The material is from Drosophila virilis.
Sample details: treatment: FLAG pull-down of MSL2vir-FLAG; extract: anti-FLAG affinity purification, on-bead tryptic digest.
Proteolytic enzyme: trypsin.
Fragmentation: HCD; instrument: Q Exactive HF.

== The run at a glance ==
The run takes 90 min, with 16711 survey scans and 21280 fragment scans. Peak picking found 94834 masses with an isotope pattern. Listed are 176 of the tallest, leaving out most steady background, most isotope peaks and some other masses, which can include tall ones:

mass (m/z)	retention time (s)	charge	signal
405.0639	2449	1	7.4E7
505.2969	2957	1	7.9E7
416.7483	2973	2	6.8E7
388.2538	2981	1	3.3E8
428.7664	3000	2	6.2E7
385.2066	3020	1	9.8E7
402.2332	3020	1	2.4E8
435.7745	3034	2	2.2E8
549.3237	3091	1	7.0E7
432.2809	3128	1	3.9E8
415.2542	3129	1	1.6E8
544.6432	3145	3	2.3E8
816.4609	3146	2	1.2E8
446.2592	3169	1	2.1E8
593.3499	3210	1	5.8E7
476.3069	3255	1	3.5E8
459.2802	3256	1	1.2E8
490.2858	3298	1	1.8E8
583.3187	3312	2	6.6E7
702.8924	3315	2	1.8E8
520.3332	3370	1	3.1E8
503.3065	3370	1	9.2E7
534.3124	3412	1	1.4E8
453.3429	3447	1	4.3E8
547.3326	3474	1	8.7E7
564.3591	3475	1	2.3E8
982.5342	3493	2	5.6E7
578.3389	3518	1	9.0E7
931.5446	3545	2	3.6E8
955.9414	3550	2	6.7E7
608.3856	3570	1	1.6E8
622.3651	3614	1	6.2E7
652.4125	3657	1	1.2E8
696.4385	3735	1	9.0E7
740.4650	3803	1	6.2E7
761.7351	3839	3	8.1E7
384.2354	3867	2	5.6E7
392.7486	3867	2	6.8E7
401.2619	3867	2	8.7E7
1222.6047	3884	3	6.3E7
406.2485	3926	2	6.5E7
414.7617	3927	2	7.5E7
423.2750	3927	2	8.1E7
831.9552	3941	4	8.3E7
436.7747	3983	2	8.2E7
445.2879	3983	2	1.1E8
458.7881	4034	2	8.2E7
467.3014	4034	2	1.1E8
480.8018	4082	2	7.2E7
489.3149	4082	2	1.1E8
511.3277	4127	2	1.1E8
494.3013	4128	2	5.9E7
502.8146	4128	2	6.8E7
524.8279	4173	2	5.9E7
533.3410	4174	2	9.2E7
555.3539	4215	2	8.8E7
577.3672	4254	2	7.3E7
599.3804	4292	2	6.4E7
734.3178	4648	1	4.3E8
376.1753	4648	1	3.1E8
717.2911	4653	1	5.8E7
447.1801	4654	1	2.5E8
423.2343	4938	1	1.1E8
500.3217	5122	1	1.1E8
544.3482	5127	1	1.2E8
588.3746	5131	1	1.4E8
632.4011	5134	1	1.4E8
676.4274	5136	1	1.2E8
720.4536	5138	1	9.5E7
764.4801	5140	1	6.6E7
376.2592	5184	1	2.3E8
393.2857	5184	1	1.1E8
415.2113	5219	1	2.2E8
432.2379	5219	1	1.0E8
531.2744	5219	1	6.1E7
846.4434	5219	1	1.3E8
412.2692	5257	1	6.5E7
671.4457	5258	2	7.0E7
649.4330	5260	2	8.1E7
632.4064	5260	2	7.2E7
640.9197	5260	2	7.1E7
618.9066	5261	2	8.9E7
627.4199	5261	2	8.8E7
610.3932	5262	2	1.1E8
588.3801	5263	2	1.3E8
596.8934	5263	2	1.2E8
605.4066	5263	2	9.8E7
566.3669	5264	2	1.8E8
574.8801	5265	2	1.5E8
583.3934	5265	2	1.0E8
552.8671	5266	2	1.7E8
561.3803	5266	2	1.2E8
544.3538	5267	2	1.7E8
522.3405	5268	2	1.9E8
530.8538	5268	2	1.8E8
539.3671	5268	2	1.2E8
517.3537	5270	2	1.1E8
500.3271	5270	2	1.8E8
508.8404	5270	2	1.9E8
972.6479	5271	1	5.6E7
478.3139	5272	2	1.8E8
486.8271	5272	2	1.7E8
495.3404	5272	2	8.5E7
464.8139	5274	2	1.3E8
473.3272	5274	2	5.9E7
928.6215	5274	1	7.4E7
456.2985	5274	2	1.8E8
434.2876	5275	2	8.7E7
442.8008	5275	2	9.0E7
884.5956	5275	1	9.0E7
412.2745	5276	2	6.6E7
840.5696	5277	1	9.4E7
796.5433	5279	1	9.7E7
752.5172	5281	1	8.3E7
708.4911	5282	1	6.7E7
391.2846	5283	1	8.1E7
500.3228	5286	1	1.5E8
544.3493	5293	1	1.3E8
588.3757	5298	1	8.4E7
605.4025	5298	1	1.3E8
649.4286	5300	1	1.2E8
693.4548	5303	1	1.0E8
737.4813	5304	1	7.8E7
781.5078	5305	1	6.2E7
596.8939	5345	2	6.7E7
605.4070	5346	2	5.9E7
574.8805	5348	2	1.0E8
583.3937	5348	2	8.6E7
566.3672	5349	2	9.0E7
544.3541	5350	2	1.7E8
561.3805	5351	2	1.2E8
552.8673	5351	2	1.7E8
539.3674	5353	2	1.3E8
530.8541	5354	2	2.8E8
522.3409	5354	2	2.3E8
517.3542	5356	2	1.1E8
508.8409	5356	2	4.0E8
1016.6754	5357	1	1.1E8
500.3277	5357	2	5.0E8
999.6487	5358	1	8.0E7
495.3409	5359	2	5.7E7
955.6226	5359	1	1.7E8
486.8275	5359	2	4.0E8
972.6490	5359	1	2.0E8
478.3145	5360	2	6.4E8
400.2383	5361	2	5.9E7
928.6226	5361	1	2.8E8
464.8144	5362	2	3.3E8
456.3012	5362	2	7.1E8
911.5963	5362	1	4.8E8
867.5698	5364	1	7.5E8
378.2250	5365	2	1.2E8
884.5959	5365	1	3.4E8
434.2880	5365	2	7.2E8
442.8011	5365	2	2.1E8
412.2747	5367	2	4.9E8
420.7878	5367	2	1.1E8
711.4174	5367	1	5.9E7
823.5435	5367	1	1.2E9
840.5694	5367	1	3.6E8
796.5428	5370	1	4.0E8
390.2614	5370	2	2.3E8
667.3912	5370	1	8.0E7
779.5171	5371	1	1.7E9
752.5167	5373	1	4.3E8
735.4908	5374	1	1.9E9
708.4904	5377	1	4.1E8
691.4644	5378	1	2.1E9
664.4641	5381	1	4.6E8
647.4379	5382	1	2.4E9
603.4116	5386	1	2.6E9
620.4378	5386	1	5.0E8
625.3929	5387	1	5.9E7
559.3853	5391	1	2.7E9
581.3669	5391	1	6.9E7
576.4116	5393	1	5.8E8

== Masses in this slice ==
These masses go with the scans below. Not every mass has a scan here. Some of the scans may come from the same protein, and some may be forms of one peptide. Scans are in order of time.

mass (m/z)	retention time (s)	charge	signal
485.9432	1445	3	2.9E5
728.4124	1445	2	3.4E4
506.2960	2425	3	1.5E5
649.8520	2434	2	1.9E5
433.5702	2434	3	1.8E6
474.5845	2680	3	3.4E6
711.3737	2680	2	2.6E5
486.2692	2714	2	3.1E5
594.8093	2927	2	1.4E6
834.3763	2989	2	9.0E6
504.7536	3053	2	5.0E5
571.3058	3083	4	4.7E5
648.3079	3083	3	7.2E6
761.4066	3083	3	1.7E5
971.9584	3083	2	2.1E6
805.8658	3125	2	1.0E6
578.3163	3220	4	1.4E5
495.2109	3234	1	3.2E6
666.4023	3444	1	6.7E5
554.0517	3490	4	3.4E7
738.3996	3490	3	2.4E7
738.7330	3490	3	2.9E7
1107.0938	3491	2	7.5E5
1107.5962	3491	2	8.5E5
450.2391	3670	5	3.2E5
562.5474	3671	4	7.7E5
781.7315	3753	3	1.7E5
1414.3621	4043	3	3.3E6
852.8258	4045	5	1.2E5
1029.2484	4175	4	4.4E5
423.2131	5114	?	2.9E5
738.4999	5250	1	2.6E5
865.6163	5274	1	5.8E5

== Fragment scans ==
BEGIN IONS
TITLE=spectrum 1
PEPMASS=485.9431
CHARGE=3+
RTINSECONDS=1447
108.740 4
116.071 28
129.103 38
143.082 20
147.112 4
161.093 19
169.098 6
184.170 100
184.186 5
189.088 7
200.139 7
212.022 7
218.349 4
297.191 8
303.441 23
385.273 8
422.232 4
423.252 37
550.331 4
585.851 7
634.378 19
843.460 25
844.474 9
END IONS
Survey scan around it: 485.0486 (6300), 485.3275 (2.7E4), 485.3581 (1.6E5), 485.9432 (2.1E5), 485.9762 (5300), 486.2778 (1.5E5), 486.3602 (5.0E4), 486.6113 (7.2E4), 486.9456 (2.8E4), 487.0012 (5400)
First choice: STPAKKPEAAVTQK
Conf.: fairly high
Ions assigned: 129.103 [y1-H2O+], 423.252 [y12+++], 843.460 [y8+], 634.378 [y12++], 161.093 [a2+], 297.191 [PAK internal], 585.851 [y11++], 189.088 [b2+], 422.232 [y8++], 550.331 [y10++], 147.112 [y1+]

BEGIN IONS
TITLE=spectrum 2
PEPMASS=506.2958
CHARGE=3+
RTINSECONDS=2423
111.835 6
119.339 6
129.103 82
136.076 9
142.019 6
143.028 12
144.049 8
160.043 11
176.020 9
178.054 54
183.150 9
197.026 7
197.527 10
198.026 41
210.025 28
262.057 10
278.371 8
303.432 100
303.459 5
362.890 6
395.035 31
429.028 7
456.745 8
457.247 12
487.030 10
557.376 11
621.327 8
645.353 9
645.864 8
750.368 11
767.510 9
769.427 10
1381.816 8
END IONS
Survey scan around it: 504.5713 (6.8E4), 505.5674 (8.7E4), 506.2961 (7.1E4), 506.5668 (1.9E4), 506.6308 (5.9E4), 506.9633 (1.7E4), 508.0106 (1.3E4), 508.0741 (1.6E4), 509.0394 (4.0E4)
First choice: KVETYEPLGKKPK
Conf.: fairly high
Ions assigned: 129.103 [y1-H2O+], 557.376 [y5+], 750.368 [b6+], 767.510 [y7+], 645.353 [y11++], 136.076 [Imm-Y], 621.327 [b5+]

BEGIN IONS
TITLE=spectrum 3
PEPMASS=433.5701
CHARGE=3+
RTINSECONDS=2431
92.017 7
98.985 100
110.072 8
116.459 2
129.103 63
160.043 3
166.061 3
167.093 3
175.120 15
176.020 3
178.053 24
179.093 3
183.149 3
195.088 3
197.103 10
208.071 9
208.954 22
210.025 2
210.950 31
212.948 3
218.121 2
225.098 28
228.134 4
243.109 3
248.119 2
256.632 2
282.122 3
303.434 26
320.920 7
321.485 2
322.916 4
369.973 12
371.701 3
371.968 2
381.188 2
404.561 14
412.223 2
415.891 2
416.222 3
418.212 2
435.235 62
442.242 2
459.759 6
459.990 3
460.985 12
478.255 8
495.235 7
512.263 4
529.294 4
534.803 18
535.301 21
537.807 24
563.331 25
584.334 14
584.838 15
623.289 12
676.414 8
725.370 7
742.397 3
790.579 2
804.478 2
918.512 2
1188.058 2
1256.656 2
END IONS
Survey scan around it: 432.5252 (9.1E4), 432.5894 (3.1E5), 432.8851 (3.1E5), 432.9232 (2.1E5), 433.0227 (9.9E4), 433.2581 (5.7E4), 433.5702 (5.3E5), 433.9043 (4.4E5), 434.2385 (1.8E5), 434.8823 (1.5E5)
First choice: SHGVNQLKPYR
Conf.: high
Ions assigned: 435.235 [y3+], 225.098 [b2+], 563.331 [y4+], 537.807 [y9++], 175.120 [y1+], 404.561 [y10+++], 623.289 [b6+], 197.103 [a2+], 110.072 [Imm-H], 676.414 [y5+], 495.235 [b5+], 459.759 [y7++], 529.294 [y9-NH3++], 282.122 [b3+], 381.188 [b4+], 218.121 [y3++], 804.478 [y6+], 918.512 [y7+], 418.212 [y3-NH3+], 248.119 [b5++]

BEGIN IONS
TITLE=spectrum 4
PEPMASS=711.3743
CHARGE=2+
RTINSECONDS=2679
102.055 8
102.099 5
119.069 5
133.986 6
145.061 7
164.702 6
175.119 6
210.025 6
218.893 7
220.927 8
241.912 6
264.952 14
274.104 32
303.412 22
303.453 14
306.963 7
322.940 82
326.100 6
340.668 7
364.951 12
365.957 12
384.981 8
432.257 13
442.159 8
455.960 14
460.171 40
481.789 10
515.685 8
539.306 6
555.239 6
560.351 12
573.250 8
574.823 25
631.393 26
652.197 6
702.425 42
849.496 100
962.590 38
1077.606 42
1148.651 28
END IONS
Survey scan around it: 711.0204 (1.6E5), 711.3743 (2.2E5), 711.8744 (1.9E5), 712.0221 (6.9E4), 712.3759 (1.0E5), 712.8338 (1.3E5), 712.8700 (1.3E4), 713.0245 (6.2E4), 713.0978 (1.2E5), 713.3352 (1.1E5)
First choice: SGEADIFAAKKER
Conf.: high
Ions assigned: 849.496 [y7+], 702.425 [y6+], 1077.606 [y9+], 460.171 [b5+], 962.590 [y8+], 274.104 [b3+], 1148.651 [y10+], 631.393 [y5+], 574.823 [y10++], 432.257 [y3+], 560.351 [y4+], 481.789 [y8++], 102.055 [Imm-E], 442.159 [b5-H2O+], 573.250 [b6+], 145.061 [b2+], 175.119 [y1+], 539.306 [y9++], 555.239 [b6-H2O+]

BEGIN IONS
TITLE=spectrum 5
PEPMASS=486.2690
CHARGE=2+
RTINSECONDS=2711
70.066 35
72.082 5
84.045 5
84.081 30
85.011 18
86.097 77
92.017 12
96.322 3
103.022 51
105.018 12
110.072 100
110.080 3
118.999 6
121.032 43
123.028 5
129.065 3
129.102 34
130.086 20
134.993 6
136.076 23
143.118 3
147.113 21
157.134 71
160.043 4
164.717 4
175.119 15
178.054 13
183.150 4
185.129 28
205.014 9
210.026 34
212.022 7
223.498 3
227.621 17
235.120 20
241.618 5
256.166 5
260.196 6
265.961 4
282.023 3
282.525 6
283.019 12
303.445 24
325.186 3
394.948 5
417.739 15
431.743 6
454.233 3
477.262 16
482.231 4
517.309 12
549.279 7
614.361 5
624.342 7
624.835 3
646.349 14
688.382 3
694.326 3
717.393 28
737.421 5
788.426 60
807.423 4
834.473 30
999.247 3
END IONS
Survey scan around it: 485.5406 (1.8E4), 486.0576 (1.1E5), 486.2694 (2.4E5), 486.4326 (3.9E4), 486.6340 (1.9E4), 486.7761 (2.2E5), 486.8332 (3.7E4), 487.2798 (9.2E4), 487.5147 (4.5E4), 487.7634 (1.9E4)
First choice: HPLNSYLK
Conf.: high
Ions assigned: 110.072 [Imm-H], 86.097 [Imm-L/I], 70.066 [Imm-P], 129.102 [y1-H2O+], 84.081 [Imm-K-NH3], 834.473 [y7+], 136.076 [Imm-Y], 147.113 [y1+], 235.120 [b2+], 130.086 [y1-NH3+], 477.262 [p-H2O++], 417.739 [y7++], 624.342 [y5+], 549.279 [b5+], 260.196 [y2+], 737.421 [y6+], 807.423 [b7-H2O+], 325.186 [PLN internal], 694.326 [b6-H2O+]

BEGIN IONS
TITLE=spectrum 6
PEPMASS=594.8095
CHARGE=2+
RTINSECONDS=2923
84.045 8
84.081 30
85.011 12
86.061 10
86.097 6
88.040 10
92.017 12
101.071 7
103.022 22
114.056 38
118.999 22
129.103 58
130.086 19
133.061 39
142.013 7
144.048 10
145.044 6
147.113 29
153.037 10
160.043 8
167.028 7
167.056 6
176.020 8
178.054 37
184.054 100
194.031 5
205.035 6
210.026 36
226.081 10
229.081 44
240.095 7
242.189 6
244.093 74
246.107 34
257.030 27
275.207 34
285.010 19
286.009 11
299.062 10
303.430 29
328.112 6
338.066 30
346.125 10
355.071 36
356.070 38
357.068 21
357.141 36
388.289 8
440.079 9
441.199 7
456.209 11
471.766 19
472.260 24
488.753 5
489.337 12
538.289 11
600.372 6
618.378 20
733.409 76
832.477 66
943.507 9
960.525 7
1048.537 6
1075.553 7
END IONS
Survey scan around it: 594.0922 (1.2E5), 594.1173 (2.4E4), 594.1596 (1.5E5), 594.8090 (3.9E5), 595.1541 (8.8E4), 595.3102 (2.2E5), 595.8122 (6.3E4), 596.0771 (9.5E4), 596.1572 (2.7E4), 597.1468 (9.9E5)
First choice: (+42.01)-ADQVDETLKK
Conf.: high
Ions assigned: 733.409 [y6+], 832.477 [y7+], 129.103 [y1-H2O+], 229.081 [b2+], 114.056 [b1+], 357.141 [b3+], 275.207 [y2+], 84.081 [Imm-K-NH3], 147.113 [y1+], 472.260 [y8-NH3++], 618.378 [y5+], 471.766 [y8-H2O++], 130.086 [y1-NH3+], 489.337 [y4+], 456.209 [b4+], 538.289 [y9++], 86.061 [a1+], 88.040 [Imm-D], 346.125 [DET internal], 943.507 [y8-NH3+], 388.289 [y3+], 84.045 [Imm-E-H2O], 1075.553 [y9+], 960.525 [y8+], 101.071 [Imm-Q], 600.372 [y5-H2O+], 86.097 [Imm-L/I], 328.112 [DET-H2O internal]

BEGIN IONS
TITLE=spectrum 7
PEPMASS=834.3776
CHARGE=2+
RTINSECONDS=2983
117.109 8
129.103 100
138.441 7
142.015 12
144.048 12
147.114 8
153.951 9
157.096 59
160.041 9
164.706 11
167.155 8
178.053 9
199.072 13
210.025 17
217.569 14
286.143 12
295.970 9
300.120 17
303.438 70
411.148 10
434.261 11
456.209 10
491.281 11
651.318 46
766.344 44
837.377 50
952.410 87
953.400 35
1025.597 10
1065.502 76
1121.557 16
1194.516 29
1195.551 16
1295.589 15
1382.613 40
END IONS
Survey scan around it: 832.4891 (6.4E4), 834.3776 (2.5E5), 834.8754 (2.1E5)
First choice: GVESTELDADC(+57.02)GSSIK
Conf.: high
Ions assigned: 129.103 [a2+], 952.410 [y9+], 1065.502 [y10+], 157.096 [b2+], 837.377 [y8+], 651.318 [y6+], 766.344 [y7+], 1382.613 [y13+], 1194.516 [y11+], 1295.589 [y12+], 286.143 [b3+], 491.281 [y5+], 434.261 [y4+], 456.209 [b5-H2O+], 147.114 [y1+]

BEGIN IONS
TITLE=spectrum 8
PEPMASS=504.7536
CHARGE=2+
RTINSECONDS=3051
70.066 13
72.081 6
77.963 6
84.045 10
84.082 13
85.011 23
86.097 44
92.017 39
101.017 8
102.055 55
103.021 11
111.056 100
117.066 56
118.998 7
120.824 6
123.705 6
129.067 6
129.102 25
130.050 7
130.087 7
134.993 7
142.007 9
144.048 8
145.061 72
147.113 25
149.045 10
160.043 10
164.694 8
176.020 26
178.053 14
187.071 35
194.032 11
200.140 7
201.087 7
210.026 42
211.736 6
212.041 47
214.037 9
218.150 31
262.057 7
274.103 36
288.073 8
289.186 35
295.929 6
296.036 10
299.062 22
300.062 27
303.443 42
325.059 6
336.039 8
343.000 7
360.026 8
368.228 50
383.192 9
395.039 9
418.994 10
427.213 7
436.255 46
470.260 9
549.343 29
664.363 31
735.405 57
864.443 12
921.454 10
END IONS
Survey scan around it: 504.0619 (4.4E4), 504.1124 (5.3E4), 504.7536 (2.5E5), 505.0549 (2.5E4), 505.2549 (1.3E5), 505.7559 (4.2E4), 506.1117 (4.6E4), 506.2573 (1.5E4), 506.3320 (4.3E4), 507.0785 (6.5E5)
Against scan 4, the neutral mass is about 413.24 Da lighter. The peaks in common include scan 4's b2+ and b3+. Shifted by that mass: that scan's y4+ to 147.113 (y1+ here), y5+ to 218.150 (y2+ here), y6+ to 289.186 (y3+ here), y7+ to 436.255 (y4+ here), y8+ to 549.343 (y5+ here).
First choice: SGEADIFAAK
Conf.: high
Ions assigned: 145.061 [b2+], 735.405 [y7+], 117.066 [a2+], 102.055 [Imm-E], 436.255 [y4+], 86.097 [Imm-L/I], 274.103 [b3+], 289.186 [y3+], 218.150 [y2+], 664.363 [y6+], 549.343 [y5+], 129.102 [y1-H2O+], 147.113 [y1+], 84.082 [Imm-K-NH3], 864.443 [y8+], 921.454 [y9+], 84.045 [Imm-E-H2O], 200.140 [y2-H2O+], 130.087 [y1-NH3+]

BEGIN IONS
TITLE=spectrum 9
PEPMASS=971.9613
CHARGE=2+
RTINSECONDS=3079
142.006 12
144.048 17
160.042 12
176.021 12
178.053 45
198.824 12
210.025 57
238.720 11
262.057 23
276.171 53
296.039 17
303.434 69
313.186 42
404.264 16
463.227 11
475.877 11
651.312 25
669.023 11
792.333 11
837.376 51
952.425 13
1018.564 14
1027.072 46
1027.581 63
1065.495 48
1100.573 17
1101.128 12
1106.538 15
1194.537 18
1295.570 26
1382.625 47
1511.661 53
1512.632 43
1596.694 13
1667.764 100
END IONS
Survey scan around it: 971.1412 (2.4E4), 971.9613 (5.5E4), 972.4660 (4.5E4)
Against scan 7, the neutral mass is about 275.17 Da heavier. Shared peaks include scan 7's y6+, y8+, y9+, y10+, y11+, y12+ and y13+.
First choice: FKGVESTELDADC(+57.02)GSSIK
Conf.: high
Ions assigned: 1667.764 [y16+], 1511.661 [y14+], 276.171 [b2+], 837.376 [y8+], 1065.495 [y10+], 1382.625 [y13+], 1295.570 [y12+], 651.312 [y6+], 1194.537 [y11+], 1106.538 [b10+], 952.425 [y9+], 1596.694 [b15+]

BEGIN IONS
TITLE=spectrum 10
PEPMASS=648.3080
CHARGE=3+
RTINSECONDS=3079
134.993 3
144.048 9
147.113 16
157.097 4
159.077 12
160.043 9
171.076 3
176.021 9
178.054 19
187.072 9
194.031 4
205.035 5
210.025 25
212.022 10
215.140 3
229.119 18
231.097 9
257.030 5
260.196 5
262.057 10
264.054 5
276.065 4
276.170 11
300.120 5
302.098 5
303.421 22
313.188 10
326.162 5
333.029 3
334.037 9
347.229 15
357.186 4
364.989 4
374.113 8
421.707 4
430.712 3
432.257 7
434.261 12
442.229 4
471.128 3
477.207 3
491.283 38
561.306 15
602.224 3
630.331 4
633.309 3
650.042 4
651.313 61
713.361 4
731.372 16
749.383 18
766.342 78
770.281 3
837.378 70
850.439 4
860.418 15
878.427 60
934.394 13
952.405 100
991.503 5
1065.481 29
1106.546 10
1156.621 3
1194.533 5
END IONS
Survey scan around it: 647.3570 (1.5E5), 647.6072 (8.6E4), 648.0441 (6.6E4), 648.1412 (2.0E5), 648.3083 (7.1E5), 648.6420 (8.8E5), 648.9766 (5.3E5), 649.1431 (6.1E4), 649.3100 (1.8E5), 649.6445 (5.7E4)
The same neutral mass as scan 9, in a different charge state and at about the same time. Recurring here: scan 9's b2+, b10+, y6+, y8+, y9+, y10+ and y11+.
First choice: FKGVESTELDADC(+57.02)GSSIK
Conf.: high
Ions assigned: 952.405 [y9+], 766.342 [y7+], 837.378 [y8+], 651.313 [y6+], 878.427 [b8+], 491.283 [y5+], 1065.481 [y10+], 229.119 [VE internal], 749.383 [b7+], 147.113 [y1+], 731.372 [b7-H2O+], 561.306 [b5+], 347.229 [y3+], 860.418 [b8-H2O+], 934.394 [y9-H2O+], 159.077 [DA-CO internal], 434.261 [y4+], 276.170 [b2+], 1106.546 [b10+], 187.072 [DA internal], 231.097 [TE internal], 432.257 [b4+], 1194.533 [y11+], 326.162 [y6++], 302.098 [DAD internal], 260.196 [y2+], 991.503 [b9+], 276.065 [DC(+57.02) internal], 157.097 [GV internal], 630.331 [b6-H2O+], 633.309 [y6-H2O+], 430.712 [b8-H2O++]

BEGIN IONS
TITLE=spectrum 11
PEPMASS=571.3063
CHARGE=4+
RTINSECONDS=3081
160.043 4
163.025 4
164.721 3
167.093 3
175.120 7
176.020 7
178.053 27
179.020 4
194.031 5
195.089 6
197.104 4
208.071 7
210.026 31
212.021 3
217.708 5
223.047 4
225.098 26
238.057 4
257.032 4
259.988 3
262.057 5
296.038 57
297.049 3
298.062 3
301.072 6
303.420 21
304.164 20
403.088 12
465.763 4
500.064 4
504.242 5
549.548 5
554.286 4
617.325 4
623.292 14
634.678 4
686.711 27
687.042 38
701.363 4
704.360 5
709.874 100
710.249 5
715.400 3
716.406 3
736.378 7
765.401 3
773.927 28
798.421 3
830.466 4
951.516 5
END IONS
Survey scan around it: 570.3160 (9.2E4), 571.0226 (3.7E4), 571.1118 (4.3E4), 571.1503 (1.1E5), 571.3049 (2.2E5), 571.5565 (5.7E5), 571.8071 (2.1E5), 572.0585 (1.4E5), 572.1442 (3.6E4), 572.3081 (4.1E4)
Relative to scan 3, the neutral mass is about 983.51 Da heavier. Recurring here: scan 3's b2+, b6+ and y1+. Shifted by that mass, divided by the ion's charge: that scan's y3++ to 709.874 (y12++ here), y7++ to 951.516 (y16++ here).
First choice: SHGVNQLKPYRGLQSIAEER
Conf.: high
Ions assigned: 709.874 [y12++], 687.042 [y18+++ isotope], 773.927 [y13++], 686.711 [y18+++], 225.098 [b2+], 304.164 [y2+], 623.292 [b6+], 175.120 [y1+], 736.378 [b7+], 195.089 [HG internal], 951.516 [y16++], 504.242 [y4+], 549.548 [y19++++], 704.360 [y6+], 830.466 [y14++], 554.286 [b10-NH3++], 701.363 [y12-NH3++], 197.104 [a2+], 634.678 [y16+++], 617.325 [y5+], 765.401 [y13-NH3++], 167.093 [HG-CO internal]

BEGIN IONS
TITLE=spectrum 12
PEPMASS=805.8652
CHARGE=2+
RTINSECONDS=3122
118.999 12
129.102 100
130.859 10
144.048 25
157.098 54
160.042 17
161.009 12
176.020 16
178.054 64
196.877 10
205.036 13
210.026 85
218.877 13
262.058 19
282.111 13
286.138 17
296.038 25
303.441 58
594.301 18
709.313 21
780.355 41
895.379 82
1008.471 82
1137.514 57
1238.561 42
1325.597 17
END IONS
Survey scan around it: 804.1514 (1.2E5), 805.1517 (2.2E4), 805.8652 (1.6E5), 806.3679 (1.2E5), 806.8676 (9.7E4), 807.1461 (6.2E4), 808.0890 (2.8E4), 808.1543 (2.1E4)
Compared with scan 7, the neutral mass is about 57.02 Da lighter. Shared peaks include that scan's b2+ and b3+. Shifted by that mass: that scan's y6+ to 594.301, y7+ to 709.313, y8+ to 780.355, y9+ to 895.379, y10+ to 1008.471.
First choice: GVESTELDADCGSSIK
Conf.: high
Ions assigned: 129.102 [a2+], 1008.471 [y10+], 895.379 [y9+], 1137.514 [y11+], 157.098 [b2+], 1238.561 [y12+], 780.355 [y8+], 709.313 [y7+], 594.301 [y6+], 286.138 [b3+], 1325.597 [y13+]

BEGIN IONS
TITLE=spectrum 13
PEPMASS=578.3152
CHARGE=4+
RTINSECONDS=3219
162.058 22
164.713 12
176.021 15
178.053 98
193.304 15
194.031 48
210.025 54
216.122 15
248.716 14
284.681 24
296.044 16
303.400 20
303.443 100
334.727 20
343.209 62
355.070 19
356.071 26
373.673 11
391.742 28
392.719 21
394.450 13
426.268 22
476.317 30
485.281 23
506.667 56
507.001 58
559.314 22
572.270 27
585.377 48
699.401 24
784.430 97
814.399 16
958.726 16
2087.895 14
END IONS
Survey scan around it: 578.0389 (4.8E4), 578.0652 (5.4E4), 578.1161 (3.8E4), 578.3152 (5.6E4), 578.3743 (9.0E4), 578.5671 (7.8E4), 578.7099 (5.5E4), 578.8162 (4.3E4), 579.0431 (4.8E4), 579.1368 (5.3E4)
First choice: KVNDDIELEELKVPESKPAR with an M+1 precursor
Conf.: low
Ions assigned: 784.430 [y7+], 343.209 [y3+], 572.270 [b5+], 392.719 [y7++], 814.399 [b7+]

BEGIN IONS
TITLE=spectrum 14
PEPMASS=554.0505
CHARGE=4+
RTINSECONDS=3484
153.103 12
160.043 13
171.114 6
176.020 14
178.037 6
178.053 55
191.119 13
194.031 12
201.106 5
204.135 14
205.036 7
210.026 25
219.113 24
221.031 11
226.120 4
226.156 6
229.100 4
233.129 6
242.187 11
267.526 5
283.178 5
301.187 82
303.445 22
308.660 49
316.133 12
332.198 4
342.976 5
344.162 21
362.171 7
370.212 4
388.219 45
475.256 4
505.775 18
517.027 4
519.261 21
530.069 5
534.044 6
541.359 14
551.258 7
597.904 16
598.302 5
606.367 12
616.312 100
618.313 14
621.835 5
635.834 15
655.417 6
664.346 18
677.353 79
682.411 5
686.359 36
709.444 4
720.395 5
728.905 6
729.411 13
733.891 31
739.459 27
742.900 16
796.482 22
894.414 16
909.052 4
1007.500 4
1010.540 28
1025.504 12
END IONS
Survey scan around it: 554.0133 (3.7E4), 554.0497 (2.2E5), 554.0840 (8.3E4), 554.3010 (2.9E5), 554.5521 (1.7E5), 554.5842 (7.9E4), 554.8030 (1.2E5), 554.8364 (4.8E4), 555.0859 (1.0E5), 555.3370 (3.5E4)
First choice: FAIKPQSTHPYTLIPMSPGK
Conf.: high
Ions assigned: 616.312 [y6+], 301.187 [y3+], 677.353 [b12-H2O++], 308.660 [y6++], 388.219 [y4+], 686.359 [b12++], 733.891 [b13-H2O++], 1010.540 [b9+], 219.113 [b2+], 519.261 [y5+], 344.162 [PYT-H2O internal], 505.775 [b9++], 742.900 [b13++], 635.834 [b11++], 204.135 [y2+], 191.119 [a2+], 316.133 [PMS internal], 242.187 [IK internal], 551.258 [PQSTH internal], 362.171 [PYT internal], 226.156 [KP internal], 598.302 [y6-H2O+], 201.106 [PM-CO internal], 283.178 [y3-H2O+], 229.100 [PM internal], 370.212 [y4-H2O+], 332.198 [b3+], 475.256 [PYTL internal], 226.120 [PQ internal]

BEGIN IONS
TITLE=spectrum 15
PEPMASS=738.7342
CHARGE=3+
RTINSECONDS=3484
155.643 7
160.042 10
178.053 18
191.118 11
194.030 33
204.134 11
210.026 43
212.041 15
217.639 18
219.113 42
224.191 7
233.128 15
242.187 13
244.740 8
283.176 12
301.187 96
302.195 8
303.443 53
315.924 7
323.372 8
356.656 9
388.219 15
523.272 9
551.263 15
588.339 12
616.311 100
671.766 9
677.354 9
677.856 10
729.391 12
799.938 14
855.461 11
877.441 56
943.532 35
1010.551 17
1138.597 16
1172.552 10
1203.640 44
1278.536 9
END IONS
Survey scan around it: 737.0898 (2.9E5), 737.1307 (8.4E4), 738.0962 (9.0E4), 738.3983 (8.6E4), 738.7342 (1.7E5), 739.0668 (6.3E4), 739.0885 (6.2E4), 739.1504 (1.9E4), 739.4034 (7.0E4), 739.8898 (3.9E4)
First choice: FAIKPQSTHPYTLIPMSPGK with an M+1 precursor
Conf.: fairly high
Ions assigned: 616.311 [y6+], 301.187 [y3+], 877.441 [y16++], 1203.640 [y11+], 219.113 [b2+], 943.532 [y9+], 1010.551 [b9+], 388.219 [y4+], 242.187 [IK internal], 729.391 [y7+], 283.176 [y3-H2O+], 588.339 [PYTLI internal], 191.118 [a2+], 204.134 [y2+], 855.461 [b8-H2O+], 677.856 [b12-H2O++ isotope], 677.354 [b12-H2O++]

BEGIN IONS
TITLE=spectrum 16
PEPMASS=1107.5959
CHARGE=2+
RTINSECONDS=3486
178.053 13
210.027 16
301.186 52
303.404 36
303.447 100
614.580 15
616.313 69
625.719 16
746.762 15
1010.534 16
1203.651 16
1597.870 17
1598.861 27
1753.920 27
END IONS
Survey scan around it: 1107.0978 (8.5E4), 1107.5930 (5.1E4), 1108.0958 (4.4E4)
First choice: FAIKPQSTHPYTLIPMSPGK with an M+1 precursor
Conf.: low
Ions assigned: 616.313 [y6+], 301.186 [y3+], 1753.920 [y16+], 1598.861 [b14+ isotope], 1597.870 [b14+], 1010.534 [b9+], 1203.651 [y11+]

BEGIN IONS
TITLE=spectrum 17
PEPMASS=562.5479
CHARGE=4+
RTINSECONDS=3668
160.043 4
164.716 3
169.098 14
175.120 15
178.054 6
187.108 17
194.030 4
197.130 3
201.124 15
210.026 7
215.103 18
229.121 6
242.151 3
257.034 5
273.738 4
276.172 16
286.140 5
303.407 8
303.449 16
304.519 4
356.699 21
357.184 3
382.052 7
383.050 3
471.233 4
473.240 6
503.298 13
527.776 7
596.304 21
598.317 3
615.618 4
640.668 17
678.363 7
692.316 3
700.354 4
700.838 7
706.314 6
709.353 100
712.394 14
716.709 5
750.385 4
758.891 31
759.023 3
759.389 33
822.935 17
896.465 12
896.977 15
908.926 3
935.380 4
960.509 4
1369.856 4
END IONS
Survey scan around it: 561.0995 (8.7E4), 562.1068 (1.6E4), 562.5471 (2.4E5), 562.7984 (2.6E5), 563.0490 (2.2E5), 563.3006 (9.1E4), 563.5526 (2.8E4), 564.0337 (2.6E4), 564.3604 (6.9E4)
First choice: VDLGAFKVPEHLNDAYFRR
Conf.: high
Ions assigned: 709.353 [y11++], 759.389 [b14-H2O++], 758.891 [y12++], 596.304 [y9++], 356.699 [y5++], 215.103 [b2+], 187.108 [a2+], 640.668 [y16+++], 822.935 [y13++], 276.172 [FK internal], 175.120 [y1+], 201.124 [DL-CO internal], 712.394 [y5+], 896.465 [y14++], 700.838 [y11-NH3++], 678.363 [y17+++], 527.776 [y8++], 229.121 [DL internal], 706.314 [PEHLND internal], 473.240 [y11+++], 286.140 [DLG internal], 716.709 [y18+++], 960.509 [y16++], 750.385 [y12-NH3++], 471.233 [y7++], 700.354 [y11-H2O++], 242.151 [LGA internal], 197.130 [VP internal]

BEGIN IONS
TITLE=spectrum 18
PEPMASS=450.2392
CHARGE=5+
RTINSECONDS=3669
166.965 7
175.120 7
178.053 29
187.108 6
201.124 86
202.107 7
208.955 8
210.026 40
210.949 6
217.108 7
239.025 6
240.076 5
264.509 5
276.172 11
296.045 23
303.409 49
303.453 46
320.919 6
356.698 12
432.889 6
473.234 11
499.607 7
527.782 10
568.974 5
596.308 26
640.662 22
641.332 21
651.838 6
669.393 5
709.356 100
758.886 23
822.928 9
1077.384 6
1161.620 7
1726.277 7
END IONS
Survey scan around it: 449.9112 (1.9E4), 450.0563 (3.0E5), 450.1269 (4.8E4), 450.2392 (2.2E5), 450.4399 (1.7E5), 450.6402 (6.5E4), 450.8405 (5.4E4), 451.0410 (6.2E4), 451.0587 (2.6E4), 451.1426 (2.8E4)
The same neutral mass as scan 17, in a different charge state and at about the same time. Recurring here: that scan's y5++, y8++, y9++, y11++, y11+++, y12++, y13++ and y16+++.
First choice: VDLGAFKVPEHLNDAYFRR
Conf.: fairly high
Ions assigned: 709.356 [y11++], 596.308 [y9++], 758.886 [y12++], 640.662 [y16+++], 356.698 [y5++], 473.234 [y11+++], 527.782 [y8++], 822.928 [y13++], 175.120 [y1+], 187.108 [a2+]

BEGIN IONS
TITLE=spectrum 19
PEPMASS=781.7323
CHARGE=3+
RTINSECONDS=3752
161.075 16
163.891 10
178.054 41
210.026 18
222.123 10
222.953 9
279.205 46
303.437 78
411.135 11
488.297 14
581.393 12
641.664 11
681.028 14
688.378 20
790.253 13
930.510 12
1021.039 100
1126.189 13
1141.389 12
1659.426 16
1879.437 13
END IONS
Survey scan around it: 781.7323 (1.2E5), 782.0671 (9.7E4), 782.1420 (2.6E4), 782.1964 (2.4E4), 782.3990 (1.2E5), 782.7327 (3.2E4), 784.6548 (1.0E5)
First choice: GMNPELERLMELELAEKQGR
Conf.: low
Ions assigned: 1021.039 [y17++], 688.378 [y6+], 161.075 [a2+], 681.028 [y17+++], 488.297 [y4+], 930.510 [y8+]

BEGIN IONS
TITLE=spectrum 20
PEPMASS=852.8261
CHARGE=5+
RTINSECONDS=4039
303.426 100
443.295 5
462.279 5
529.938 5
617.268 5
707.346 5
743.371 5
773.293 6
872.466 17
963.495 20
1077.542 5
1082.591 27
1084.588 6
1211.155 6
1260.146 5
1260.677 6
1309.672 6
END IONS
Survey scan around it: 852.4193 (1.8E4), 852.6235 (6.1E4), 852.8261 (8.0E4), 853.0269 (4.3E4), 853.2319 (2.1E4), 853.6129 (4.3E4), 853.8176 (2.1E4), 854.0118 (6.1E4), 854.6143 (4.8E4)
First choice: SNDGNTSIPEFAYVM(+15.99)PPPAVVEPTLESQSTPSPTEQPAKK with an M+3 precursor
Conf.: low
Also possible: SN(+0.98)DGNTSIPEFAYVM(+15.99)PPPAVVEPTLESQSTPSPTEQPAKK with an M+2 precursor (very low); SNDGN(+0.98)TSIPEFAYVM(+15.99)PPPAVVEPTLESQSTPSPTEQPAKK with an M+2 precursor (very low)
Ions assigned for the leading candidate: 1082.591 [y10+], 963.495 [y18++], 872.466 [y25+++], 443.295 [y4+], 1077.542 [y20++], 743.371 [y14++]

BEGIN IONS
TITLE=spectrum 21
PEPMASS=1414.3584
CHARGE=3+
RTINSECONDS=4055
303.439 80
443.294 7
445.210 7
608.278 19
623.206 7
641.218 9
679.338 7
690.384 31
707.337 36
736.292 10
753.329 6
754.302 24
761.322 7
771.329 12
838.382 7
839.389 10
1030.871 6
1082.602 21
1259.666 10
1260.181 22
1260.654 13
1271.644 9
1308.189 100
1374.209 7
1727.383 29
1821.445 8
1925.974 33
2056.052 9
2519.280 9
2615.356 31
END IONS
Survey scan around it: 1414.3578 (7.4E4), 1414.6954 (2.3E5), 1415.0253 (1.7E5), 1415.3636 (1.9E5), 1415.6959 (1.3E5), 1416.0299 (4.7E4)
First choice: SNDGNTSIPEFAYVMPPPAVVEPTLESQSTPSPTEQPAKK
Conf.: low
Ions assigned: 1308.189 [y25++], 707.337 [PEFAYV internal], 1925.974 [y18+], 2615.356 [y25+], 1082.602 [y10+], 771.329 [b8-H2O+], 1259.666 [y24++], 443.294 [y4+], 445.210 [PEFA internal]

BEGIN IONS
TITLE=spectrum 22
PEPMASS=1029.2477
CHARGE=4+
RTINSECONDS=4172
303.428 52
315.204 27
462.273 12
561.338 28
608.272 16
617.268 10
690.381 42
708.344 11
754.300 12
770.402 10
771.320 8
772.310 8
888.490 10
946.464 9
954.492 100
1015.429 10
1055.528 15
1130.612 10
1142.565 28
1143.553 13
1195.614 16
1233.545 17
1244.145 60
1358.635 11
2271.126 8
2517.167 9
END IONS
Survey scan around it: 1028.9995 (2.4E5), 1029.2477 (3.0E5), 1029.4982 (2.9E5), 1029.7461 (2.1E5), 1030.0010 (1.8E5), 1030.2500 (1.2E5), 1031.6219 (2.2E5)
First choice: SNDGNTSIPEFAYVMPPPAVVEPTLESQSTPSPTEQPAK with an M+1 precursor
Conf.: low
Ions assigned: 954.492 [y9+], 1244.145 [y24++], 561.338 [PPPAVV internal], 1142.565 [y11+], 315.204 [y3+], 1233.545 [b12+], 1195.614 [y23++], 608.272 [PEFAY internal], 1055.528 [y10+], 462.273 [PPPAV internal], 770.402 [y7+], 1015.429 [b10+], 772.310 [b8-NH3+], 771.320 [b8-H2O+]

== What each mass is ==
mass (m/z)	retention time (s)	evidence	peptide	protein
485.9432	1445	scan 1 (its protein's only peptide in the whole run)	STPAKKPEAAVTQK	CCHC-type domain-containing protein (B4LU55) (rests on one peptide)
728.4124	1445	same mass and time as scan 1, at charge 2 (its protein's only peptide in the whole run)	STPAKKPEAAVTQK	CCHC-type domain-containing protein (B4LU55) (rests on one peptide)
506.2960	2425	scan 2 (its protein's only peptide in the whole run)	KVETYEPLGKKPK	MI domain-containing protein (B4LBW1) (rests on one peptide)
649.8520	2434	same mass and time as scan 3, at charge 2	SHGVNQLKPYR	Rpl15
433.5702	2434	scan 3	SHGVNQLKPYR	Rpl15
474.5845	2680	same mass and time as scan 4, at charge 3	SGEADIFAAKKER	Large ribosomal subunit protein eL6 (B4M101)
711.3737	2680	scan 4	SGEADIFAAKKER	Large ribosomal subunit protein eL6 (B4M101)
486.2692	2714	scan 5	HPLNSYLK	Large ribosomal subunit protein eL6 (B4M101)
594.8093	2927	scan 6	(+42.01)-ADQVDETLKK	40S ribosomal protein S15 (B4LMF4)
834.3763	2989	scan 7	GVESTELDADC(+57.02)GSSIK	Dvir\msl-2
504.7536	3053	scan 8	SGEADIFAAK	Large ribosomal subunit protein eL6 (B4M101)
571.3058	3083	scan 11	SHGVNQLKPYRGLQSIAEER	Rpl15
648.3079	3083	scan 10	FKGVESTELDADC(+57.02)GSSIK	Dvir\msl-2
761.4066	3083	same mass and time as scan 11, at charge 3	SHGVNQLKPYRGLQSIAEER	Rpl15
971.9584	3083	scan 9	FKGVESTELDADC(+57.02)GSSIK	Dvir\msl-2
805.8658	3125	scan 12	GVESTELDADCGSSIK	Dvir\msl-2
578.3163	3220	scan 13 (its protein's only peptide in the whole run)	KVNDDIELEELKVPESKPAR with an M+1 precursor (uncertain)	DNA-(apurinic or apyrimidinic site) endonuclease (A0A0Q9VYQ0), if the peptide is right (rests on one peptide)
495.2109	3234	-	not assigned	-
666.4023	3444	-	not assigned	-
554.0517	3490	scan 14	FAIKPQSTHPYTLIPMSPGK	Dvir\msl-2
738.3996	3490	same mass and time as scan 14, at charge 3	FAIKPQSTHPYTLIPMSPGK	Dvir\msl-2
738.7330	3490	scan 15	FAIKPQSTHPYTLIPMSPGK with an M+1 precursor	Dvir\msl-2
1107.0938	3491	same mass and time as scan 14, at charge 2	FAIKPQSTHPYTLIPMSPGK	Dvir\msl-2
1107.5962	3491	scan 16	FAIKPQSTHPYTLIPMSPGK with an M+1 precursor (uncertain)	Dvir\msl-2, if the peptide is right
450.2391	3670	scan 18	VDLGAFKVPEHLNDAYFRR	Large ribosomal subunit protein eL6 (B4M101)
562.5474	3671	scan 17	VDLGAFKVPEHLNDAYFRR	Large ribosomal subunit protein eL6 (B4M101)
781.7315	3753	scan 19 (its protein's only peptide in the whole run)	GMNPELERLMELELAEKQGR (uncertain)	M-phase phosphoprotein 6 (B4MDN7), if the peptide is right (rests on one peptide)
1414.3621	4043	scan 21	SNDGNTSIPEFAYVMPPPAVVEPTLESQSTPSPTEQPAKK (uncertain)	Dvir\msl-2, if the peptide is right
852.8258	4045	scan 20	SNDGNTSIPEFAYVM(+15.99)PPPAVVEPTLESQSTPSPTEQPAKK with an M+3 precursor (only a guess)	Dvir\msl-2, if the peptide is right
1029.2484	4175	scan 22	SNDGNTSIPEFAYVMPPPAVVEPTLESQSTPSPTEQPAK with an M+1 precursor (uncertain)	Dvir\msl-2, if the peptide is right
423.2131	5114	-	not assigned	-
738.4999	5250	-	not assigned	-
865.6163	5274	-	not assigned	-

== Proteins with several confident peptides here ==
- Scans 3 and 11: 2 peptides of Ribosomal protein L15 (Rpl15, Q0ZIV1). These scans cover residues 86-105 of its 204 residues.
- Scans 4, 5, 8, 17 and 18: 4 peptides of Large ribosomal subunit protein eL6 (Dvir\GJ24129, B4M101). These scans cover residues 20-27, 171-189 and 198-210 of its 262 residues.
- Scans 7, 9, 10, 12, 14 and 15: 3 peptides of Msl-2, isoform A (Dvir\msl-2, B4LSG7). These scans cover residues 707-724 and 785-804 of its 812 residues. Scans 16, 20, 21 and 22 may belong here too.